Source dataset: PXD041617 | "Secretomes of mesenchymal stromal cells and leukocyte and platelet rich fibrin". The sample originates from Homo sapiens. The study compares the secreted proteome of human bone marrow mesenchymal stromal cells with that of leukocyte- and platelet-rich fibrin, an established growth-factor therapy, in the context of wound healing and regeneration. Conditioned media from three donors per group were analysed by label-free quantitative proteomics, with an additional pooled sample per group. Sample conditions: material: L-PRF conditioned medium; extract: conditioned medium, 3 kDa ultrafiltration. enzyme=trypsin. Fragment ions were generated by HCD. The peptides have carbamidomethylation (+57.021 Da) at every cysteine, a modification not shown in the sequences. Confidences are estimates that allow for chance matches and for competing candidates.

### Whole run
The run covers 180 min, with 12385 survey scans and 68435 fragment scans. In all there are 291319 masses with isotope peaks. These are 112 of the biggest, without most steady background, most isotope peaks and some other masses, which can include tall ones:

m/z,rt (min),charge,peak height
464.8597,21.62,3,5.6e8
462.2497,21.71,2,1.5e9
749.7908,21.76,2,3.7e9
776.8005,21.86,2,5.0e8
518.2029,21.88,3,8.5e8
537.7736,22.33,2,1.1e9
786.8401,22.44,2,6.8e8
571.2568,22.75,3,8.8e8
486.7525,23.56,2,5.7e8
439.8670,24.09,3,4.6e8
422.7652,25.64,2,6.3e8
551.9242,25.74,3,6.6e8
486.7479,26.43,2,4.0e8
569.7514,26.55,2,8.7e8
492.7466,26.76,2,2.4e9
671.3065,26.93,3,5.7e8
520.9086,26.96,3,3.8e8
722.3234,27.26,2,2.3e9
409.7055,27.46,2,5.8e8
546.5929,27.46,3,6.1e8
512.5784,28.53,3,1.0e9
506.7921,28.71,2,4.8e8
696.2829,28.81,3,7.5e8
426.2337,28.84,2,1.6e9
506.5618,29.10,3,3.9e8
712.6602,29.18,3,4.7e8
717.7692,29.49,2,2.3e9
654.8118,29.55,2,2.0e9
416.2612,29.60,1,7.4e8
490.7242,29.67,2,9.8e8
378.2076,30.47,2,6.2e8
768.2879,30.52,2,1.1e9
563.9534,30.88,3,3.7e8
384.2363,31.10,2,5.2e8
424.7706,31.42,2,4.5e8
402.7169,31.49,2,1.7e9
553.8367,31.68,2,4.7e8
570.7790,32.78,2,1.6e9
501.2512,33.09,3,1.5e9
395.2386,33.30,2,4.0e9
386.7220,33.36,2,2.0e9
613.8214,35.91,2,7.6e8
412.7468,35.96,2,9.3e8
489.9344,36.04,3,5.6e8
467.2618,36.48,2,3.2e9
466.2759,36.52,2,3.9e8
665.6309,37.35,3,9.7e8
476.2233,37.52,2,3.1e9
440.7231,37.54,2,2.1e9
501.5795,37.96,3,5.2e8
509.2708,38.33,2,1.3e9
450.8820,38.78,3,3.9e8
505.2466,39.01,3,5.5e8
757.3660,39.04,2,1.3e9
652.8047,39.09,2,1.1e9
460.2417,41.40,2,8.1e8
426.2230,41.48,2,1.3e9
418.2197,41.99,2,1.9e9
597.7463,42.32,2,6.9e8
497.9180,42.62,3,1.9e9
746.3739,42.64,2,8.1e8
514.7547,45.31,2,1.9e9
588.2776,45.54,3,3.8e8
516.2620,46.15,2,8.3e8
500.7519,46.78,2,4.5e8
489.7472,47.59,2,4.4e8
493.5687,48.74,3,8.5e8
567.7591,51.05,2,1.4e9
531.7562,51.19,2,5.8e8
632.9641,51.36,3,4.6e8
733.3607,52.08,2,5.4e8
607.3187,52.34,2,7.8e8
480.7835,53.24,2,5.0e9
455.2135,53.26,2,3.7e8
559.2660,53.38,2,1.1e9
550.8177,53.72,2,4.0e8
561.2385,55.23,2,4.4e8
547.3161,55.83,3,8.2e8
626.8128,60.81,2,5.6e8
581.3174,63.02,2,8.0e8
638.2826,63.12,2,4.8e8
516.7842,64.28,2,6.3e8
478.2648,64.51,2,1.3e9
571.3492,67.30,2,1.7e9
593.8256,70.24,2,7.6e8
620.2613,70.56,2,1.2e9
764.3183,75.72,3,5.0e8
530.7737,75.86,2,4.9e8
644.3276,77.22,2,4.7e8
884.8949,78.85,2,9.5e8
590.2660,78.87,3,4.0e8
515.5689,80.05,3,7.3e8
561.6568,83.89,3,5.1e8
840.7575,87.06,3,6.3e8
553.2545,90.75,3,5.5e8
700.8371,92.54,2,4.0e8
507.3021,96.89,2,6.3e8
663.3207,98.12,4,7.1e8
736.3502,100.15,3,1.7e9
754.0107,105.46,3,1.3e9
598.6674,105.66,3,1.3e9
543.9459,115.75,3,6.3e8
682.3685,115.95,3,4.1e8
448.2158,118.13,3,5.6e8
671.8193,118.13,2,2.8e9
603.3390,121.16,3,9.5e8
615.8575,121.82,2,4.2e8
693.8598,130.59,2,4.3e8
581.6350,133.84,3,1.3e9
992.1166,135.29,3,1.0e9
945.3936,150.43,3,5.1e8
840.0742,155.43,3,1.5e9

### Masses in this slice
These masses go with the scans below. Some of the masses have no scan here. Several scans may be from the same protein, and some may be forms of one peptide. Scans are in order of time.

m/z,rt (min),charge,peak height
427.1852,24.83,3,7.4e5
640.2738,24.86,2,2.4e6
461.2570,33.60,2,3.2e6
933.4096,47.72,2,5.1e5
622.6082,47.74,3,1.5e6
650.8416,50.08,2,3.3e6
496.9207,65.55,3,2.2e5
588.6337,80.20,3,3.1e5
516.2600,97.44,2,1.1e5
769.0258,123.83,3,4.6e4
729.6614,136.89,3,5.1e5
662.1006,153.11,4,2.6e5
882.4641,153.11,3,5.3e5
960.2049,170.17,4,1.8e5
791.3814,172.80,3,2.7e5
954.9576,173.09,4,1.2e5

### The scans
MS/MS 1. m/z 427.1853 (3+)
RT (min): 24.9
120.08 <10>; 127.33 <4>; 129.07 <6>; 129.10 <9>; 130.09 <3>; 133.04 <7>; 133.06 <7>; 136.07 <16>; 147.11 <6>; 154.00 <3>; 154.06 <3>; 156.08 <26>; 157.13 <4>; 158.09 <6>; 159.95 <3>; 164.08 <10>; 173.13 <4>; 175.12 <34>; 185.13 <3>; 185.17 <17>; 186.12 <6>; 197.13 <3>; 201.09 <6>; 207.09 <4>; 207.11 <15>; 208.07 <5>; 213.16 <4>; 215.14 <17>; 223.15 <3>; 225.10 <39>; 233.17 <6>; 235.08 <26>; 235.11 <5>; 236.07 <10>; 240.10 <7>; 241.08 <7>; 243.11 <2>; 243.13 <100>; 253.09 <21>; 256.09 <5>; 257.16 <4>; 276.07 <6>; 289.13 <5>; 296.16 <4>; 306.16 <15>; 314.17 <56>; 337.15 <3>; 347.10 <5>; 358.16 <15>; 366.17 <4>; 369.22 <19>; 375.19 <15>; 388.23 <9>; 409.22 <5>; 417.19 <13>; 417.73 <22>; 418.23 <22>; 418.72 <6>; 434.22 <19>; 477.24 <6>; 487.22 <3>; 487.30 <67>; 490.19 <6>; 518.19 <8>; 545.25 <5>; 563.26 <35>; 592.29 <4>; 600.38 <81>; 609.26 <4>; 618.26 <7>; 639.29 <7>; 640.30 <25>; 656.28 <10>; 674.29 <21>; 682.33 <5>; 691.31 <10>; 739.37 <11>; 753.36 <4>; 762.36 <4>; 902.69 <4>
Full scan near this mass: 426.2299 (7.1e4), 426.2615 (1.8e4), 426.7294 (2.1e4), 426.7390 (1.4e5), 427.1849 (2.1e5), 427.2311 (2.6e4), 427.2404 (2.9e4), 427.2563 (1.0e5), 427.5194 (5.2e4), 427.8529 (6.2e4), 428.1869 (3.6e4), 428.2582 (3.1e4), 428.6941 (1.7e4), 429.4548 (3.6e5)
Labelled peaks: 175.12 y1 +R, 306.16 y2 +M, 434.22 y3 +Q, 563.26 y4 +E, 691.31 y5 +Q, 762.36 y6 +A, 243.13 b2 +LE, 358.16 b3 +D, 518.19 b4 +C, 158.09 y1-NH3, 289.13 y2-NH3, 417.19 y3-NH3, 545.25 y4-H2O, 674.29 y5-NH3, 337.15 y5-H2O++, 215.14 a2, 347.10 internal DCA, 133.04 C(cam) immonium
Peptide candidates:
1) LEDCAQEQMR (very high)
Source protein: Fibrinogen-like protein 1 (FGL1, Q08830)

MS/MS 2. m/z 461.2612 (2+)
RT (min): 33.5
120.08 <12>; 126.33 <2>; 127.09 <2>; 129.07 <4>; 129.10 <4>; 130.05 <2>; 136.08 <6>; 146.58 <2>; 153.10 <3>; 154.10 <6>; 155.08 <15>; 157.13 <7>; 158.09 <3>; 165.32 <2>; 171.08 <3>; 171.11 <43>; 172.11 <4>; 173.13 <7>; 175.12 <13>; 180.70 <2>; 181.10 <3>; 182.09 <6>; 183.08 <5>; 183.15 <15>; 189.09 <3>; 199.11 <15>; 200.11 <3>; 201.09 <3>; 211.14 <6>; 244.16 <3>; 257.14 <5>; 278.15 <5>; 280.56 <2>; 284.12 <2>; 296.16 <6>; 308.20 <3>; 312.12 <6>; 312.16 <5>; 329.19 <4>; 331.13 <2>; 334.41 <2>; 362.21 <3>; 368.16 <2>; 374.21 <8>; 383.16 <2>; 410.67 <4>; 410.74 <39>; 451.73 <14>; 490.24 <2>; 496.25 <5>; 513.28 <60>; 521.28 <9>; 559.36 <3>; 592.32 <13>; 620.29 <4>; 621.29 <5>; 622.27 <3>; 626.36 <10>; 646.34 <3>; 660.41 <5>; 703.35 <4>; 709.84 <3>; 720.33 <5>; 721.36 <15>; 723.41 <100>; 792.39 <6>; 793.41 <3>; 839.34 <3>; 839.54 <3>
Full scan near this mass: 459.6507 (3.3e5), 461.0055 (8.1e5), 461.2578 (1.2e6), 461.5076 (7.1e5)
Labelled peaks: 175.12 y1 +R, 329.19 y3 +PG, 513.28 y5 +PS, 257.14 y5++, 626.36 y6 +L, 723.41 y7 +P, 362.21 y7++, 410.74 y8++ +P, 199.11 b2 +TP, 296.16 b3 +P, 158.09 y1-NH3, 312.16 y3-NH3, 200.11 y4-NH3++, 496.25 y5-NH3, 181.10 b2-H2O, 278.15 b3-H2O, 171.11 a2, 127.09 internal PG-CO, 155.08 internal PG, 183.15 internal PL-CO, 211.14 internal PL, 308.20 internal PPL
Peptide candidates:
1) TPPLPSPGR (very high)
Source protein: WAS/WASL-interacting protein family member 1 (WIPF1, O43516)

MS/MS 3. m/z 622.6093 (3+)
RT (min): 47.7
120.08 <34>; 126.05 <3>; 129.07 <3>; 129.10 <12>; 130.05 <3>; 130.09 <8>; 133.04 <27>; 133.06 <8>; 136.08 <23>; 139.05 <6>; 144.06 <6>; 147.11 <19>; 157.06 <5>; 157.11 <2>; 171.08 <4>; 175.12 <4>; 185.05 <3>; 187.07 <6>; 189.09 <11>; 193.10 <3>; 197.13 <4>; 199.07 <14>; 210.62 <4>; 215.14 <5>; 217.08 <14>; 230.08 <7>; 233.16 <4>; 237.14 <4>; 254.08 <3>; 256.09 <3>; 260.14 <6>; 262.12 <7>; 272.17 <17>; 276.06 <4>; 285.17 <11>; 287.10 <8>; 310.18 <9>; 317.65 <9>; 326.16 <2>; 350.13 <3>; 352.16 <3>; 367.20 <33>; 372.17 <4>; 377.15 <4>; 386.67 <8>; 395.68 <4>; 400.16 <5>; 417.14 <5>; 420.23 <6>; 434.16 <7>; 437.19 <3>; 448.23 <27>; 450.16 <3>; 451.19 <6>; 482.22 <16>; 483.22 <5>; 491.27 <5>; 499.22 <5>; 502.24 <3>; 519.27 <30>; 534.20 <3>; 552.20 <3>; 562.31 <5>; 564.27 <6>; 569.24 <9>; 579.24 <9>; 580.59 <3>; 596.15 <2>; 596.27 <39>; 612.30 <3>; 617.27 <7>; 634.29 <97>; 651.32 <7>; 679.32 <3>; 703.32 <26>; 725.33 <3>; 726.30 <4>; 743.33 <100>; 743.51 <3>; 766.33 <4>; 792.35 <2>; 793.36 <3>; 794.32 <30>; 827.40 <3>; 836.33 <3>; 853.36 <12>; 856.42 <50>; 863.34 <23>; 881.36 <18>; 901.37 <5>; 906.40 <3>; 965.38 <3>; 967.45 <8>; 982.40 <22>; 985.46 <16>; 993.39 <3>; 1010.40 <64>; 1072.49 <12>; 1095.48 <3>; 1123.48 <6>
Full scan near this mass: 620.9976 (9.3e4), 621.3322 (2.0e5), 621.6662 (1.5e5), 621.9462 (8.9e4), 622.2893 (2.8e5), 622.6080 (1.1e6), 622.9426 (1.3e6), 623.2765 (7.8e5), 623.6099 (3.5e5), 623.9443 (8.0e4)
Labelled peaks: 147.11 y1 +K, 310.18 y2 +Y, 367.20 y3 +G, 482.22 y4 +D, 596.27 y5 +N, 743.33 y6 +F, 372.17 y6++, 856.42 y7 +I, 985.46 y8 +E, 1072.49 y9 +S, 285.17 b2 +RQ, 448.23 b3 +Y, 519.27 b4 +A, 260.14 b4++, 634.29 b5 +D, 317.65 b5++, 794.32 b6 +C, 881.36 b7 +S, 1010.40 b8 +E, 1123.48 b9 +I, 129.10 y1-H2O, 130.09 y1-NH3, 579.24 y5-NH3, 725.33 y6-H2O, 967.45 y8-H2O, 502.24 b4-NH3, 617.27 b5-NH3, 863.34 b7-H2O, 420.23 a3, 491.27 a4, 766.33 a6, 853.36 a7, 982.40 a8, 1095.48 a9, 187.07 internal AD, 189.09 internal SE-CO, 199.07 internal SE-H2O, 217.08 internal SE, 230.08 internal ND, 262.12 internal FN, 276.06 internal DC, 287.10 internal NDG, 350.13 internal YAD, 377.15 internal FND, 434.16 internal FNDG, 450.16 internal NDGY, 120.08 F immonium, 133.04 C(cam) immonium, 136.08 Y immonium
Peptide candidates:
1) RQYADCSEIFNDGYK (very high)
Source protein: Fibrinogen-like protein 1 (FGL1, Q08830)

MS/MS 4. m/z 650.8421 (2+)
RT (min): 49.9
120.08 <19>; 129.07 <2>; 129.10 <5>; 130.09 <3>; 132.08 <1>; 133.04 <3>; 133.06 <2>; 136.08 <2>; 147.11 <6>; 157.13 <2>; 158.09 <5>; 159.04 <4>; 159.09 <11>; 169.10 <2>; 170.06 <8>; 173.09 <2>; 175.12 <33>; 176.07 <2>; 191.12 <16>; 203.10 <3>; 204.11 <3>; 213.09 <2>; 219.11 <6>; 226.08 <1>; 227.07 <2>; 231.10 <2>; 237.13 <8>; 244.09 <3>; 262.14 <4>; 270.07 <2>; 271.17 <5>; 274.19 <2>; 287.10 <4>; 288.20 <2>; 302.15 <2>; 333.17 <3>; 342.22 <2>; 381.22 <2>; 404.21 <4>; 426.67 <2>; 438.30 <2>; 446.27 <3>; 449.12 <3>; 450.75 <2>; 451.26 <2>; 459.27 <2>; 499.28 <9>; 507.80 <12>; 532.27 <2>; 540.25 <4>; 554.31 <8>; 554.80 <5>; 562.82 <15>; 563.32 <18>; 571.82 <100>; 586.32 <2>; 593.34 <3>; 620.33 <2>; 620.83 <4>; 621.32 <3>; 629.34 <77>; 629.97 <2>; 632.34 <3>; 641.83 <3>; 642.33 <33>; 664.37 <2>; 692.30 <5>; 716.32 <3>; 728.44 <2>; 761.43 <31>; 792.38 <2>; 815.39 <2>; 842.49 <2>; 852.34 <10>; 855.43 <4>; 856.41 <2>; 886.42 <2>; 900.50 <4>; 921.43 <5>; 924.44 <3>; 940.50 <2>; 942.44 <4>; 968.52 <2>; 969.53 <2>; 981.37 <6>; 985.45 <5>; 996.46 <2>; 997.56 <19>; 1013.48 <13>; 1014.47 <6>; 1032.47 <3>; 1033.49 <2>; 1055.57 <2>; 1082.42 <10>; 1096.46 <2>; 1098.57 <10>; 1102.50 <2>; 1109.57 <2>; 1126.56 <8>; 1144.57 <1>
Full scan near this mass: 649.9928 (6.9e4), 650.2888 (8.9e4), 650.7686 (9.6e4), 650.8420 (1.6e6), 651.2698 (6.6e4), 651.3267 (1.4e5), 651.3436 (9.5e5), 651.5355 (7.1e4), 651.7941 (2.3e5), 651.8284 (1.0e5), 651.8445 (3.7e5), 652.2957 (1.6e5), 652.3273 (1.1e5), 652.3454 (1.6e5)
Labelled peaks: 175.12 y1 +R, 288.20 y2 +I, 446.27 y4 +SA, 593.34 y5 +F, 664.37 y6 +A, 761.43 y7 +P, 381.22 y7++, 459.27 y8++ +R, 507.80 y9++ +P, 571.82 y10++ +Q, 159.04 b1 +(carb)-D, 287.10 b2 +Q, 540.25 b4 +PR, 942.44 b8, 1013.48 b9 +A, 1126.56 b10 +I, 158.09 y1-NH3, 271.17 y2-NH3, 342.22 y3-NH3, 900.50 y8-NH3, 450.75 y8-NH3++, 997.56 y9-NH3, 499.28 y9-NH3++, 562.82 y10-H2O++, 563.32 y10-NH3++, 270.07 b2-NH3, 924.44 b8-H2O, 996.46 b9-NH3, 1098.57 a10, 641.83 p-H2O++, 642.33 p-NH3++, 169.10 internal PA, 191.12 internal AF-CO, 219.11 internal AF, 120.08 F immonium, 451.26 y8-NH3++ 13C
Peptide candidates:
1) (carb)-DQPRPAFSAIR (moderate)
Source protein: Complement C1q subcomponent subunit A (C1QA, P02745), if the peptide is right

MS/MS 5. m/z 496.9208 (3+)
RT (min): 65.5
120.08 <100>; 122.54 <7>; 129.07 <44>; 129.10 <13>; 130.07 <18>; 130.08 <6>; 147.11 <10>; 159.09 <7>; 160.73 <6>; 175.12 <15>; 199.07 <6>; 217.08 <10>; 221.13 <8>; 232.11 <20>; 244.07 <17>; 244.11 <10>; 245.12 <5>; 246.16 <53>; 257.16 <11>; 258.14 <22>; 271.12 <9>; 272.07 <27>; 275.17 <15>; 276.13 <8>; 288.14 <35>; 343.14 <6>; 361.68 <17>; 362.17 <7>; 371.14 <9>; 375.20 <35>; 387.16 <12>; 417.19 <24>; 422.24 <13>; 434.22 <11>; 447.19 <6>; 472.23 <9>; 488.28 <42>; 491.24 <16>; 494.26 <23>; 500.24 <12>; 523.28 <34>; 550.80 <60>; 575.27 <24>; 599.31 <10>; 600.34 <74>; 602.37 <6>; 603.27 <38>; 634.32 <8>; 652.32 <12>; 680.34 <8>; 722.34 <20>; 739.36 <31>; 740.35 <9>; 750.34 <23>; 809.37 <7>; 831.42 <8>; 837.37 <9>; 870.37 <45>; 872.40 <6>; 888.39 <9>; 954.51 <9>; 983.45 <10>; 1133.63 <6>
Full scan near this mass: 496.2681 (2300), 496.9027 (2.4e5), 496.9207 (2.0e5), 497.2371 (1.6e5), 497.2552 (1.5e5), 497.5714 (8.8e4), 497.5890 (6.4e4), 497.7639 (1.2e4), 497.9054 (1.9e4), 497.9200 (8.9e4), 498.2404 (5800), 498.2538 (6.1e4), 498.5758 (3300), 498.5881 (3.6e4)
Labelled peaks: 175.12 y1 +R, 246.16 y2 +A, 375.20 y3 +E, 488.28 y4 +L, 831.42 y7 +DDL, 494.26 y8++ +R, 550.80 y9++ +L, 600.34 y10++ +V, 888.39 b7, 272.07 b2-H2O, 371.14 b3-H2O, 870.37 b7-H2O, 983.45 b8-H2O, 500.24 internal LRDD
Peptide candidates:
1) ECVLRDDLLEAR (very high)
Source protein: Rho GTPase-activating protein 45 (ARHGAP45, Q92619)
Likely also present: MREWFSETFQK/3 at m/z 496.90, with 147.11 y1, 275.17 y2, 417.19 b3, 422.24 y3, 523.28 y4, 603.27 b4, 739.36 y6, 750.34 b5, 837.37 b6

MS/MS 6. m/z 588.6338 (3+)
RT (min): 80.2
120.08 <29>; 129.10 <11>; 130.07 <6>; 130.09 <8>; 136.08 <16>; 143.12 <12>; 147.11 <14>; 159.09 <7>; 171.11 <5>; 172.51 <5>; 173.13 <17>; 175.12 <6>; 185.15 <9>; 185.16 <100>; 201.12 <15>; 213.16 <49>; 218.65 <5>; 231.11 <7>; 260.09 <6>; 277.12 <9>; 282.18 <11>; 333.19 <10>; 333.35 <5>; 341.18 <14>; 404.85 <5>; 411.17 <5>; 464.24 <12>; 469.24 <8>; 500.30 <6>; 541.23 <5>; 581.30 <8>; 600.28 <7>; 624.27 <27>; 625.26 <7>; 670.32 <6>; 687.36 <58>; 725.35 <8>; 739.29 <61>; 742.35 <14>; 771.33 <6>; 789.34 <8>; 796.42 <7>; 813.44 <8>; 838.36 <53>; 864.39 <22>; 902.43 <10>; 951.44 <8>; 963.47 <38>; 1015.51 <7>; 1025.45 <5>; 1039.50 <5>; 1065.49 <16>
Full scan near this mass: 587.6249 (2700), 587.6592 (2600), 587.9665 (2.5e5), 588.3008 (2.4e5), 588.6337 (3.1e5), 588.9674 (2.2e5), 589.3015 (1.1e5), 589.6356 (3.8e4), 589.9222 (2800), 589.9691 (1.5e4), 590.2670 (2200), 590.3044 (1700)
Labelled peaks: 147.11 y1 +K, 464.24 y4 +STE, 624.27 y5 +C, 739.29 y6 +D, 838.36 y7 +V, 951.44 y8 +L, 1065.49 y9 +N, 213.16 b2 +LV, 500.30 b5 +SLS, 813.44 b8 +AQN, 129.10 y1-H2O, 130.09 y1-NH3, 130.07 y2-NH3++, 411.17 y7-NH3++, 282.18 b3-H2O, 796.42 b8-NH3, 185.16 a2, 173.13 internal SL-CO, 201.12 internal SL
Peptide candidates:
1) LVSLSAQNLVDCSTEK (very high)
Source protein: Cathepsin S (CTSS, P25774)

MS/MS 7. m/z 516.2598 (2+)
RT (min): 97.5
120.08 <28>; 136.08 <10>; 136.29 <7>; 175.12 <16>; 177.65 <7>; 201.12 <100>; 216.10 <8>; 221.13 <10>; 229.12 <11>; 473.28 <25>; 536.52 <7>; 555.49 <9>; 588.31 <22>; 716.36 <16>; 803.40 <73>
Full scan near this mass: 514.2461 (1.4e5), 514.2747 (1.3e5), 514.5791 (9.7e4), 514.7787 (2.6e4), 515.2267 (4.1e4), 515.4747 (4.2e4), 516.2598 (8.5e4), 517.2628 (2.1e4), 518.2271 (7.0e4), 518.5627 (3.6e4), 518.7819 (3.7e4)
Labelled peaks: 175.12 y1 +R, 473.28 y4 +NAL, 588.31 y5 +D, 716.36 y6 +Q, 803.40 y7 +S, 229.12 b2 +DI, 201.12 a2, 216.10 internal SQ
Peptide candidates:
1) DISQDNALR (very high)
Source protein: SH3 domain-binding glutamic acid-rich-like protein 3 (SH3BGRL3, Q9H299)

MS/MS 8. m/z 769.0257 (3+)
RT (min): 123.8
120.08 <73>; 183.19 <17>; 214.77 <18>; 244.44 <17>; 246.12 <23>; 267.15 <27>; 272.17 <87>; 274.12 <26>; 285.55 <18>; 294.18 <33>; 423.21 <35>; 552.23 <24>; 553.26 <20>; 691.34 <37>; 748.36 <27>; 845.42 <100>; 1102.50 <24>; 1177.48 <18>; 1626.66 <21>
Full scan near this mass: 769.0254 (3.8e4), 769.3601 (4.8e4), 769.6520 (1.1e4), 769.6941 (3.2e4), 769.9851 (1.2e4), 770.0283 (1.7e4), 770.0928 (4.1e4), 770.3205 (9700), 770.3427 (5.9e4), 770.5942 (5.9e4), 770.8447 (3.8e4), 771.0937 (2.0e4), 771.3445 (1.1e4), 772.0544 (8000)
Labelled peaks: 294.18 y2 +FK, 691.34 y7, 748.36 y8 +G, 845.42 y9 +P, 423.21 y9++, 274.12 b2 +SW, 246.12 a2, 120.08 F immonium
Peptide candidates:
1) SWPLSISDSDSGLDPGPGAGDFK (low)
Source protein: Rho GTPase-activating protein 45 (ARHGAP45, Q92619), if the peptide is right

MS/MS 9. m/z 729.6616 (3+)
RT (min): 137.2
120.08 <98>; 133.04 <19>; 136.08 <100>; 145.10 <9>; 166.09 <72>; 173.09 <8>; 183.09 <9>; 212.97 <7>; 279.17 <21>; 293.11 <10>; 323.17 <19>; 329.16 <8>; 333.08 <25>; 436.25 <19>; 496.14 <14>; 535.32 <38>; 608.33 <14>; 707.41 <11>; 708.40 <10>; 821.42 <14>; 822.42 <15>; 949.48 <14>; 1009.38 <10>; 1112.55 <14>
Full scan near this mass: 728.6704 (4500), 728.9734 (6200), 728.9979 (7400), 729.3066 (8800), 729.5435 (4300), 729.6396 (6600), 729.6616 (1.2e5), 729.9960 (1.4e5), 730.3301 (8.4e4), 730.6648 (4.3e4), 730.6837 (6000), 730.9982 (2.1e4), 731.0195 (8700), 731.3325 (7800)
Labelled peaks: 166.09 y1 +F, 279.17 y2 +L, 173.09 b2 +AT, 608.33 b6, 707.41 b7 +V, 145.10 a2, 293.11 internal YE, 323.17 internal PPQ, 333.08 internal CGD, 436.25 internal PPQI, 535.32 internal PPQIV, 120.08 F immonium, 133.04 C(cam) immonium, 136.08 Y immonium
Peptide candidates:
1) ATPPQIVNGDQYCGDYELF (high)
Source protein: SH3 domain-binding glutamic acid-rich-like protein 3 (SH3BGRL3, Q9H299)

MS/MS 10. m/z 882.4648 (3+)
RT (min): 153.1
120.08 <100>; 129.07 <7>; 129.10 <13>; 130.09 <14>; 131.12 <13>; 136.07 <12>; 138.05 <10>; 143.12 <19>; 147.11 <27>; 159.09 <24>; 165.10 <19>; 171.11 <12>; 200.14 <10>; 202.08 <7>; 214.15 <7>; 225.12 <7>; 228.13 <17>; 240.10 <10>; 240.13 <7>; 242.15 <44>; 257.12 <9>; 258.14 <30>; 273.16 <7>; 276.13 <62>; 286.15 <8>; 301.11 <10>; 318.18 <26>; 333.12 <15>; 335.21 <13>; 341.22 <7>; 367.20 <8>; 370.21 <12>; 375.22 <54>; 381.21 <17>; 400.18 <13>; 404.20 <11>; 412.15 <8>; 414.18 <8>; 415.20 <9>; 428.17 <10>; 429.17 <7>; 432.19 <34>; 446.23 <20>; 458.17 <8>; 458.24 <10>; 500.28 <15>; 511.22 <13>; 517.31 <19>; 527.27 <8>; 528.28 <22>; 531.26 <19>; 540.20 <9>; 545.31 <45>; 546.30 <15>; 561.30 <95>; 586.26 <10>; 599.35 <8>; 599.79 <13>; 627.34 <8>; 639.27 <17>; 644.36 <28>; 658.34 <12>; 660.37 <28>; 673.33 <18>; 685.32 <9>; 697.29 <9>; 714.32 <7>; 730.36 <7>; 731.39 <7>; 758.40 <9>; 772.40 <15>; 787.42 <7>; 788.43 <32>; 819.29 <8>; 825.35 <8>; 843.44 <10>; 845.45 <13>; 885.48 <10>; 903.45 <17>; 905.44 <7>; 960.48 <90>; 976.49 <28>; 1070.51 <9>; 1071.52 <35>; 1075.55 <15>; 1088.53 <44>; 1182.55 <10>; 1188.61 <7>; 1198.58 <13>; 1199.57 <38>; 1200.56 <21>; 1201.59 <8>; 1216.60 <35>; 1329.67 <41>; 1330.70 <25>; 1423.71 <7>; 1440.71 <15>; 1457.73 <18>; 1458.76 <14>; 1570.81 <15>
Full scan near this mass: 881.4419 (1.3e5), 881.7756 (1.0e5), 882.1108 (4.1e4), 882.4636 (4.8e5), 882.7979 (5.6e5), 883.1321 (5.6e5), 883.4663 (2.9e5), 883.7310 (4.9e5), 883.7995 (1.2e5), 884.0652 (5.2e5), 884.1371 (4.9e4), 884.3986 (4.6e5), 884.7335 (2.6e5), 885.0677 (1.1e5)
Labelled peaks: 147.11 y1 +K, 375.22 y3 +VE, 561.30 y4 +W, 660.37 y5 +V, 903.45 y7 +DQ, 960.48 y8 +G, 1088.53 y9 +Q, 1216.60 y10 +Q, 1329.67 y11 +L, 1457.73 y12 +Q, 1570.81 y13 +L, 171.11 b2 +GL, 318.18 b3 +F, 446.23 b4 +Q, 545.31 b5 +V, 731.39 b7 +VS, 788.43 b8 +G, 845.45 b9 +G, 976.49 b10 +M, 1075.55 b11 +V, 129.10 y1-H2O, 130.09 y1-NH3, 258.14 y2-H2O, 1070.51 y9-H2O, 1071.52 y9-NH3, 1198.58 y10-H2O, 1199.57 y10-NH3, 599.79 y10-H2O++, 1440.71 y12-NH3, 528.28 b5-NH3, 627.34 b6-NH3, 143.12 a2, 200.14 internal QV-CO, 202.08 internal SGG, 214.15 internal LQ-CO, 228.13 internal QV, 242.15 internal LQ, 257.12 internal QQ, 286.15 internal VW, 301.11 internal QGD, 333.12 internal SGGM, 341.22 internal VLQ, 370.21 internal QLQ, 400.18 internal GDQV, 415.20 internal WVE, 429.17 internal QQGD, 120.08 F immonium, 159.09 W immonium
Peptide candidates:
1) GLFQVVSGGMVLQLQQGDQVWVEK (very high)
Source protein: Complement C1q subcomponent subunit A (C1QA, P02745)

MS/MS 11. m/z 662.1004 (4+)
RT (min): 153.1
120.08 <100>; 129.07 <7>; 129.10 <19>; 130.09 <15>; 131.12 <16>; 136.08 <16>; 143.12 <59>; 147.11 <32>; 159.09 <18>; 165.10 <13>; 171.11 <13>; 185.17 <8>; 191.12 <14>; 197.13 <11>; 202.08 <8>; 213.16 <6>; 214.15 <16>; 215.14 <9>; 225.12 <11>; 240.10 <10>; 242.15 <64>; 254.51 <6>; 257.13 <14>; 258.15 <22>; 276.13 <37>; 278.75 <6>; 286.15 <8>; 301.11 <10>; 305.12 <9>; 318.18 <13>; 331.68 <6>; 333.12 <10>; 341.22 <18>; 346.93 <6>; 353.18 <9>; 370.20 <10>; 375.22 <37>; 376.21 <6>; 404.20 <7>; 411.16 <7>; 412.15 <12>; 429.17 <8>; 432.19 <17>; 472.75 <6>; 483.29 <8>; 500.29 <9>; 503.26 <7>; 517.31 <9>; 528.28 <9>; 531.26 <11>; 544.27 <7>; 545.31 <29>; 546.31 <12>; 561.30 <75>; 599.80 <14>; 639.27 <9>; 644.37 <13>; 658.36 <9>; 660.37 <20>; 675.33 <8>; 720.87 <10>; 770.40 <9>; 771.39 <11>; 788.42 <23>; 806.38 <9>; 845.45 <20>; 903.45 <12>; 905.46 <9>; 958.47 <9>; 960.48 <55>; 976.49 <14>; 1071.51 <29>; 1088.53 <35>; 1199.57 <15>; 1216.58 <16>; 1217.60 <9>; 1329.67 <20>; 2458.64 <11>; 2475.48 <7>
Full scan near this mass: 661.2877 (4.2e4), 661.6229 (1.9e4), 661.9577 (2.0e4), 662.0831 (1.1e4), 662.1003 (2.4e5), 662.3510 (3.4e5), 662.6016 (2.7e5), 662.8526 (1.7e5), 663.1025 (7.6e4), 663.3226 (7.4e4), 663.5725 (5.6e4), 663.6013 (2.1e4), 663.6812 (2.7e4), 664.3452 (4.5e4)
Same neutral mass as scan 10, at another charge and at about the same time. Recurring here: scan 10's y3, y4, y5, y7, y8, y9, y10 and y11.
Labelled peaks: 147.11 y1 +K, 375.22 y3 +VE, 561.30 y4 +W, 660.37 y5 +V, 903.45 y7 +DQ, 960.48 y8 +G, 1088.53 y9 +Q, 1216.58 y10 +Q, 1329.67 y11 +L, 171.11 b2 +GL, 318.18 b3 +F, 545.31 b5 +QV, 644.37 b6 +V, 788.42 b8 +SG, 845.45 b9 +G, 976.49 b10 +M, 129.10 y1-H2O, 130.09 y1-NH3, 258.15 y2-H2O, 544.27 y4-NH3, 1071.51 y9-NH3, 1199.57 y10-NH3, 599.80 y10-H2O++, 720.87 y12-NH3++, 528.28 b5-NH3, 770.40 b8-H2O, 771.39 b8-NH3, 958.47 b10-H2O, 143.12 a2, 517.31 a5, 185.17 internal VL-CO, 202.08 internal SGG, 213.16 internal VL, 214.15 internal LQ-CO, 242.15 internal LQ, 276.13 internal FQ, 286.15 internal VW, 301.11 internal QGD, 333.12 internal SGGM, 341.22 internal VLQ, 370.20 internal QLQ, 429.17 internal QQGD, 483.29 internal LQLQ, 120.08 F immonium, 159.09 W immonium
Peptide candidates:
1) GLFQVVSGGMVLQLQQGDQVWVEK (very high)
Source protein: Complement C1q subcomponent subunit A (C1QA, P02745)

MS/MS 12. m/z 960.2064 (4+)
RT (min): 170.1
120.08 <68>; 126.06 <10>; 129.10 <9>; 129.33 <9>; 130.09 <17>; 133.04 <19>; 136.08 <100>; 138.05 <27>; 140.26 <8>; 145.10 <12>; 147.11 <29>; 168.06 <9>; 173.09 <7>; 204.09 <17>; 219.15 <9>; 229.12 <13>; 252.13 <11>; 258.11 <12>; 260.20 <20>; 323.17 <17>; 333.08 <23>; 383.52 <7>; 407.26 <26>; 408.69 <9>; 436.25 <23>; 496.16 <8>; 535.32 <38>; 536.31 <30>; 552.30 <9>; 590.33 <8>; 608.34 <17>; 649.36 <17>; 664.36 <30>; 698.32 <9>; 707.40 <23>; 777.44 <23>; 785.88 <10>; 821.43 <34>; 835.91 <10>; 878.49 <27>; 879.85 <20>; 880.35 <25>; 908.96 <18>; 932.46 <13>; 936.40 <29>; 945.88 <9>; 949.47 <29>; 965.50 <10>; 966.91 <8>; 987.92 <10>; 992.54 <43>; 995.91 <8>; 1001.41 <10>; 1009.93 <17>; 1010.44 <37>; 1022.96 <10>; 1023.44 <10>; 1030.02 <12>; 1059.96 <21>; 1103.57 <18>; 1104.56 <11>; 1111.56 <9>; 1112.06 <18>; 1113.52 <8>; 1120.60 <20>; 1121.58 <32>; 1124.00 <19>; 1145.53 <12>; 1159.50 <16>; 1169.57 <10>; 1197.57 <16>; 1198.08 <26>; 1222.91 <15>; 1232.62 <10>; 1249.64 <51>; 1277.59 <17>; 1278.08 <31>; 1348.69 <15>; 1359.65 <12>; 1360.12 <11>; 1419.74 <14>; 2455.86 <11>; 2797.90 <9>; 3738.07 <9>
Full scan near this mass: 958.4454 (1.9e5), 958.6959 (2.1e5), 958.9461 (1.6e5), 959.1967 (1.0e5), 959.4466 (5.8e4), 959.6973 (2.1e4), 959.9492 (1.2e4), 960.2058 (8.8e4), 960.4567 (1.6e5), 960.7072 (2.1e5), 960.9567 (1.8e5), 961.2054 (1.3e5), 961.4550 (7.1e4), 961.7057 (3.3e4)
Relative to scan 9, the neutral mass is about 1650.83 Da heavier. The peaks in common include that scan's b2, b6 and b7.
Labelled peaks: 147.11 y1 +K, 260.20 y2 +L, 407.26 y3 +F, 536.31 y4 +E, 664.36 y5 +Q, 777.44 y6 +L, 878.49 y7 +T, 992.54 y8 +N, 1120.60 y9 +Q, 1249.64 y10 +E, 1348.69 y11 +V, 1419.74 y12 +A, 785.88 y13++ +E(na), 908.96 y15++ +FV, 965.50 y16++ +L, 1030.02 y17++ +E, 1111.56 y18++ +Y, 1197.57 y20++ +GD, 1277.59 y21++ +C, 173.09 b2 +AT, 608.34 b6, 707.40 b7 +V, 129.10 y1-H2O, 130.09 y1-NH3, 1232.62 y10-NH3, 252.13 b3-H2O, 590.33 b6-H2O, 145.10 a2, 229.12 internal VE, 258.11 internal EQ, 323.17 internal PPQ, 333.08 internal CGD, 436.25 internal PPQI, 535.32 internal PPQIV, 120.08 F immonium, 133.04 C(cam) immonium, 136.08 Y immonium, 1112.06 y18++ 13C, 1198.08 y20++ 13C, 1278.08 y21++ 13C
Peptide candidates:
1) ATPPQIVNGDQYCGDYELFVEAVEQNTLQEFLK + a sodium ion in place of a proton (+21.982 Da) (site open) (high)
Source protein: SH3 domain-binding glutamic acid-rich-like protein 3 (SH3BGRL3, Q9H299)

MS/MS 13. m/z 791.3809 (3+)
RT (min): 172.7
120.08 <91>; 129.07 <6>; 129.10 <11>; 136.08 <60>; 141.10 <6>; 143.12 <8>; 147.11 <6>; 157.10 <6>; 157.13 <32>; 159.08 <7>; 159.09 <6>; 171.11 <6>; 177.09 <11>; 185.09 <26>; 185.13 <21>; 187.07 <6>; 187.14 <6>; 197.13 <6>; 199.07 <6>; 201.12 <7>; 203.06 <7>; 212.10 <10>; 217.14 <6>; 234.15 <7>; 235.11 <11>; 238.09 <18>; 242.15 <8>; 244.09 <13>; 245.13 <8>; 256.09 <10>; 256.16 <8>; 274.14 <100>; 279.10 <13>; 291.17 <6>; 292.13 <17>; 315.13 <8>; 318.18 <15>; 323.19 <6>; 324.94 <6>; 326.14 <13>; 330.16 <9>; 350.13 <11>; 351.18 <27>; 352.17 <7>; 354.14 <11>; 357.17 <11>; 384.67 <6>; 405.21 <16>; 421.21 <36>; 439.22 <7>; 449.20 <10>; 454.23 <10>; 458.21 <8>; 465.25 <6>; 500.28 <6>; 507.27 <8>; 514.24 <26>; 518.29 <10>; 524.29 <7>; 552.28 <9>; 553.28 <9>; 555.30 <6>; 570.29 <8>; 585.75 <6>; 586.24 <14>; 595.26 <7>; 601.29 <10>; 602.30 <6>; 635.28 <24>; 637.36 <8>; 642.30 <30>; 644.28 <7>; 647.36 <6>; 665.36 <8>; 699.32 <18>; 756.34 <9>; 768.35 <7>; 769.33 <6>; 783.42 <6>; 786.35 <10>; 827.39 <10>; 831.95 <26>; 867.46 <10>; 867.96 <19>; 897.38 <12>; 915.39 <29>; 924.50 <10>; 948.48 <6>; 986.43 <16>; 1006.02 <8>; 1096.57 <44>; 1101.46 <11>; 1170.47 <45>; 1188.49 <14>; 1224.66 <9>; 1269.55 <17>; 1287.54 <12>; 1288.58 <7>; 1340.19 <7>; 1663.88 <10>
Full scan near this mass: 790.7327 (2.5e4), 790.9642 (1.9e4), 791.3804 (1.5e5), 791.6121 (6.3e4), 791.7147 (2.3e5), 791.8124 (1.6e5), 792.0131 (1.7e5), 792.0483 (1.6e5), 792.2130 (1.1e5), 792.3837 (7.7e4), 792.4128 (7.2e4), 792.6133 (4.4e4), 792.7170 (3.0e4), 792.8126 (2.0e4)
Labelled peaks: 177.09 y2 +SA, 274.14 y3 +P, 421.21 y4 +F, 238.09 b2 +(carb)-GH, 351.18 b3 +I, 514.24 b4 +Y, 642.30 b5 +Q, 699.32 b6 +G, 786.35 b7 +S, 915.39 b8 +E, 458.21 b8++, 986.43 b9 +A, 1101.46 b10 +D, 1188.49 b11 +S, 1287.54 b12 +V, 644.28 b12++, 159.08 y2-H2O, 768.35 b7-H2O, 769.33 b7-NH3, 384.67 b7-H2O++, 897.38 b8-H2O, 449.20 b8-H2O++, 1170.47 b11-H2O, 585.75 b11-H2O++, 586.24 b11-NH3++, 1269.55 b12-H2O, 635.28 b12-H2O++, 323.19 a3, 157.10 internal PS-CO, 185.09 internal PS, 187.07 internal AD, 203.06 internal DS, 235.11 internal FS, 245.13 internal FP, 292.13 internal YQ, 318.18 internal GFL, 405.21 internal IYQ, 120.08 F immonium, 136.08 Y immonium
Peptide candidates:
1) (carb)-GHIYQGSEADSVFSGFLIFPSA (high)
Source protein: Complement C1q subcomponent subunit A (C1QA, P02745)

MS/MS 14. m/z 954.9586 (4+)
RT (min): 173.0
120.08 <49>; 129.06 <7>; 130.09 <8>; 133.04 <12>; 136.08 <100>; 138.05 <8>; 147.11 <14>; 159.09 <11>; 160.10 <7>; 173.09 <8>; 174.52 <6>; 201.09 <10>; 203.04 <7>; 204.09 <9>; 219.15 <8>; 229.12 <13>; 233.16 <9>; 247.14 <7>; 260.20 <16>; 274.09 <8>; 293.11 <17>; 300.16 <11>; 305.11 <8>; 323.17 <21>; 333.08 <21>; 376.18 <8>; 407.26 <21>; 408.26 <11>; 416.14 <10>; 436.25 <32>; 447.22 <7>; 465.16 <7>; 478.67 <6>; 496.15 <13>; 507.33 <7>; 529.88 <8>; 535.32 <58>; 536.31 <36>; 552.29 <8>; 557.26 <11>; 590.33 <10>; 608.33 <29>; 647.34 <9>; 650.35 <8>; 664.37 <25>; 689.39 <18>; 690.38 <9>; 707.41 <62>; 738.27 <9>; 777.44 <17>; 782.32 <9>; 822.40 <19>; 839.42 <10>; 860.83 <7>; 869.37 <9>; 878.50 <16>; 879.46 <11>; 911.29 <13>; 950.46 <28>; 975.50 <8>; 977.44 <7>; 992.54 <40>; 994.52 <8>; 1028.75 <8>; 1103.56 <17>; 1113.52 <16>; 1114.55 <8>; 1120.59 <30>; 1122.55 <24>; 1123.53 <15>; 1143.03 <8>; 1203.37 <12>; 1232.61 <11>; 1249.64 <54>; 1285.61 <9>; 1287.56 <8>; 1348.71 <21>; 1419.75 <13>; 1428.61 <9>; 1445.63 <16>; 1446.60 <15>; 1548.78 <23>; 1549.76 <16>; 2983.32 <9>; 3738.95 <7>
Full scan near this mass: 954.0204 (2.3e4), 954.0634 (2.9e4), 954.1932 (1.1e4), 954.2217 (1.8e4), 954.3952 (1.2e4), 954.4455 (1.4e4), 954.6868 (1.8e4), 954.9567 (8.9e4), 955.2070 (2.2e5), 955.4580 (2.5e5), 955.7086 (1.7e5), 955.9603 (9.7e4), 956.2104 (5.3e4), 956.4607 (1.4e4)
Relative to scan 12, the neutral mass is about 20.99 Da lighter. The peaks in common include that scan's y5, y6, y7, y8, y9, y10, y11 and y12.
Labelled peaks: 147.11 y1 +K, 260.20 y2 +L, 407.26 y3 +F, 536.31 y4 +E, 664.37 y5 +Q, 777.44 y6 +L, 878.50 y7 +T, 992.54 y8 +N, 1120.59 y9 +Q, 1249.64 y10 +E, 1348.71 y11 +V, 1419.75 y12 +A, 1548.78 y13 +E, 173.09 b2 +AT, 608.33 b6, 707.41 b7 +V, 879.46 b9 +N(deam)G, 1122.55 b11 +DQ, 1285.61 b12 +Y, 1445.63 b13 +C, 130.09 y1-NH3, 647.34 y5-NH3, 975.50 y8-NH3, 1103.56 y9-NH3, 552.29 y9-NH3++, 1232.61 y10-NH3, 590.33 b6-H2O, 689.39 b7-H2O, 690.38 b7-NH3, 977.44 b10-NH3, 1428.61 b13-NH3, 950.46 p-H2O++++, 201.09 internal EA, 219.15 internal FV-CO, 229.12 internal VE, 247.14 internal FV, 293.11 internal YE, 300.16 internal VEA, 323.17 internal PPQ, 333.08 internal CGD, 376.18 internal FVE, 416.14 internal N(deam)GDQ, 436.25 internal PPQI, 447.22 internal FVEA, 496.15 internal YCGD, 535.32 internal PPQIV, 650.35 internal PPQIVN(deam), 120.08 F immonium, 133.04 C(cam) immonium, 136.08 Y immonium
Peptide candidates:
1) ATPPQIVN(deam)GDQYCGDYELFVEAVEQNTLQEFLK (high)
Source protein: SH3 domain-binding glutamic acid-rich-like protein 3 (SH3BGRL3, Q9H299)

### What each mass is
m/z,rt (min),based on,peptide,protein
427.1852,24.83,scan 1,LEDCAQEQMR,FGL1
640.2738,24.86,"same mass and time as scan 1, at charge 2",LEDCAQEQMR,FGL1
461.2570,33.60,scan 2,TPPLPSPGR,WIPF1
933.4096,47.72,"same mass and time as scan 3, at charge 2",RQYADCSEIFNDGYK,FGL1
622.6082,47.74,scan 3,RQYADCSEIFNDGYK,FGL1
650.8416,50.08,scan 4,(carb)-DQPRPAFSAIR (uncertain),"C1QA, if the peptide is right"
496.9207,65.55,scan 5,ECVLRDDLLEAR,ARHGAP45
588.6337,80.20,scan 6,LVSLSAQNLVDCSTEK,CTSS
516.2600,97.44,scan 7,DISQDNALR,SH3BGRL3
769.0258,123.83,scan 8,SWPLSISDSDSGLDPGPGAGDFK (uncertain),"ARHGAP45, if the peptide is right"
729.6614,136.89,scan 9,ATPPQIVNGDQYCGDYELF,SH3BGRL3
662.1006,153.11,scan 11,GLFQVVSGGMVLQLQQGDQVWVEK,C1QA
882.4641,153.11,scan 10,GLFQVVSGGMVLQLQQGDQVWVEK,C1QA
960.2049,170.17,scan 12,ATPPQIVNGDQYCGDYELFVEAVEQNTLQEFLK + a sodium ion in place of a proton (+21.982 Da) (site open),SH3BGRL3
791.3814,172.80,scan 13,(carb)-GHIYQGSEADSVFSGFLIFPSA,C1QA
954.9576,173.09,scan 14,ATPPQIVN(deam)GDQYCGDYELFVEAVEQNTLQEFLK,SH3BGRL3

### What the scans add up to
- Scans 1 and 3: 2 peptides of Fibrinogen-like protein 1 (FGL1, Q08830). These scans cover residues 23-32 and 78-92 of its 312 residues.
- Scans 7, 9, 12 and 14: 3 peptides of SH3 domain-binding glutamic acid-rich-like protein 3 (SH3BGRL3, Q9H299). These scans cover residues 39-47 and 59-91 of its 93 residues.
- Scans 10, 11 and 13: 2 peptides of Complement C1q subcomponent subunit A (C1QA, P02745). These scans cover residues 196-219 and 224-245 of its 245 residues. Scan 4 may belong here too.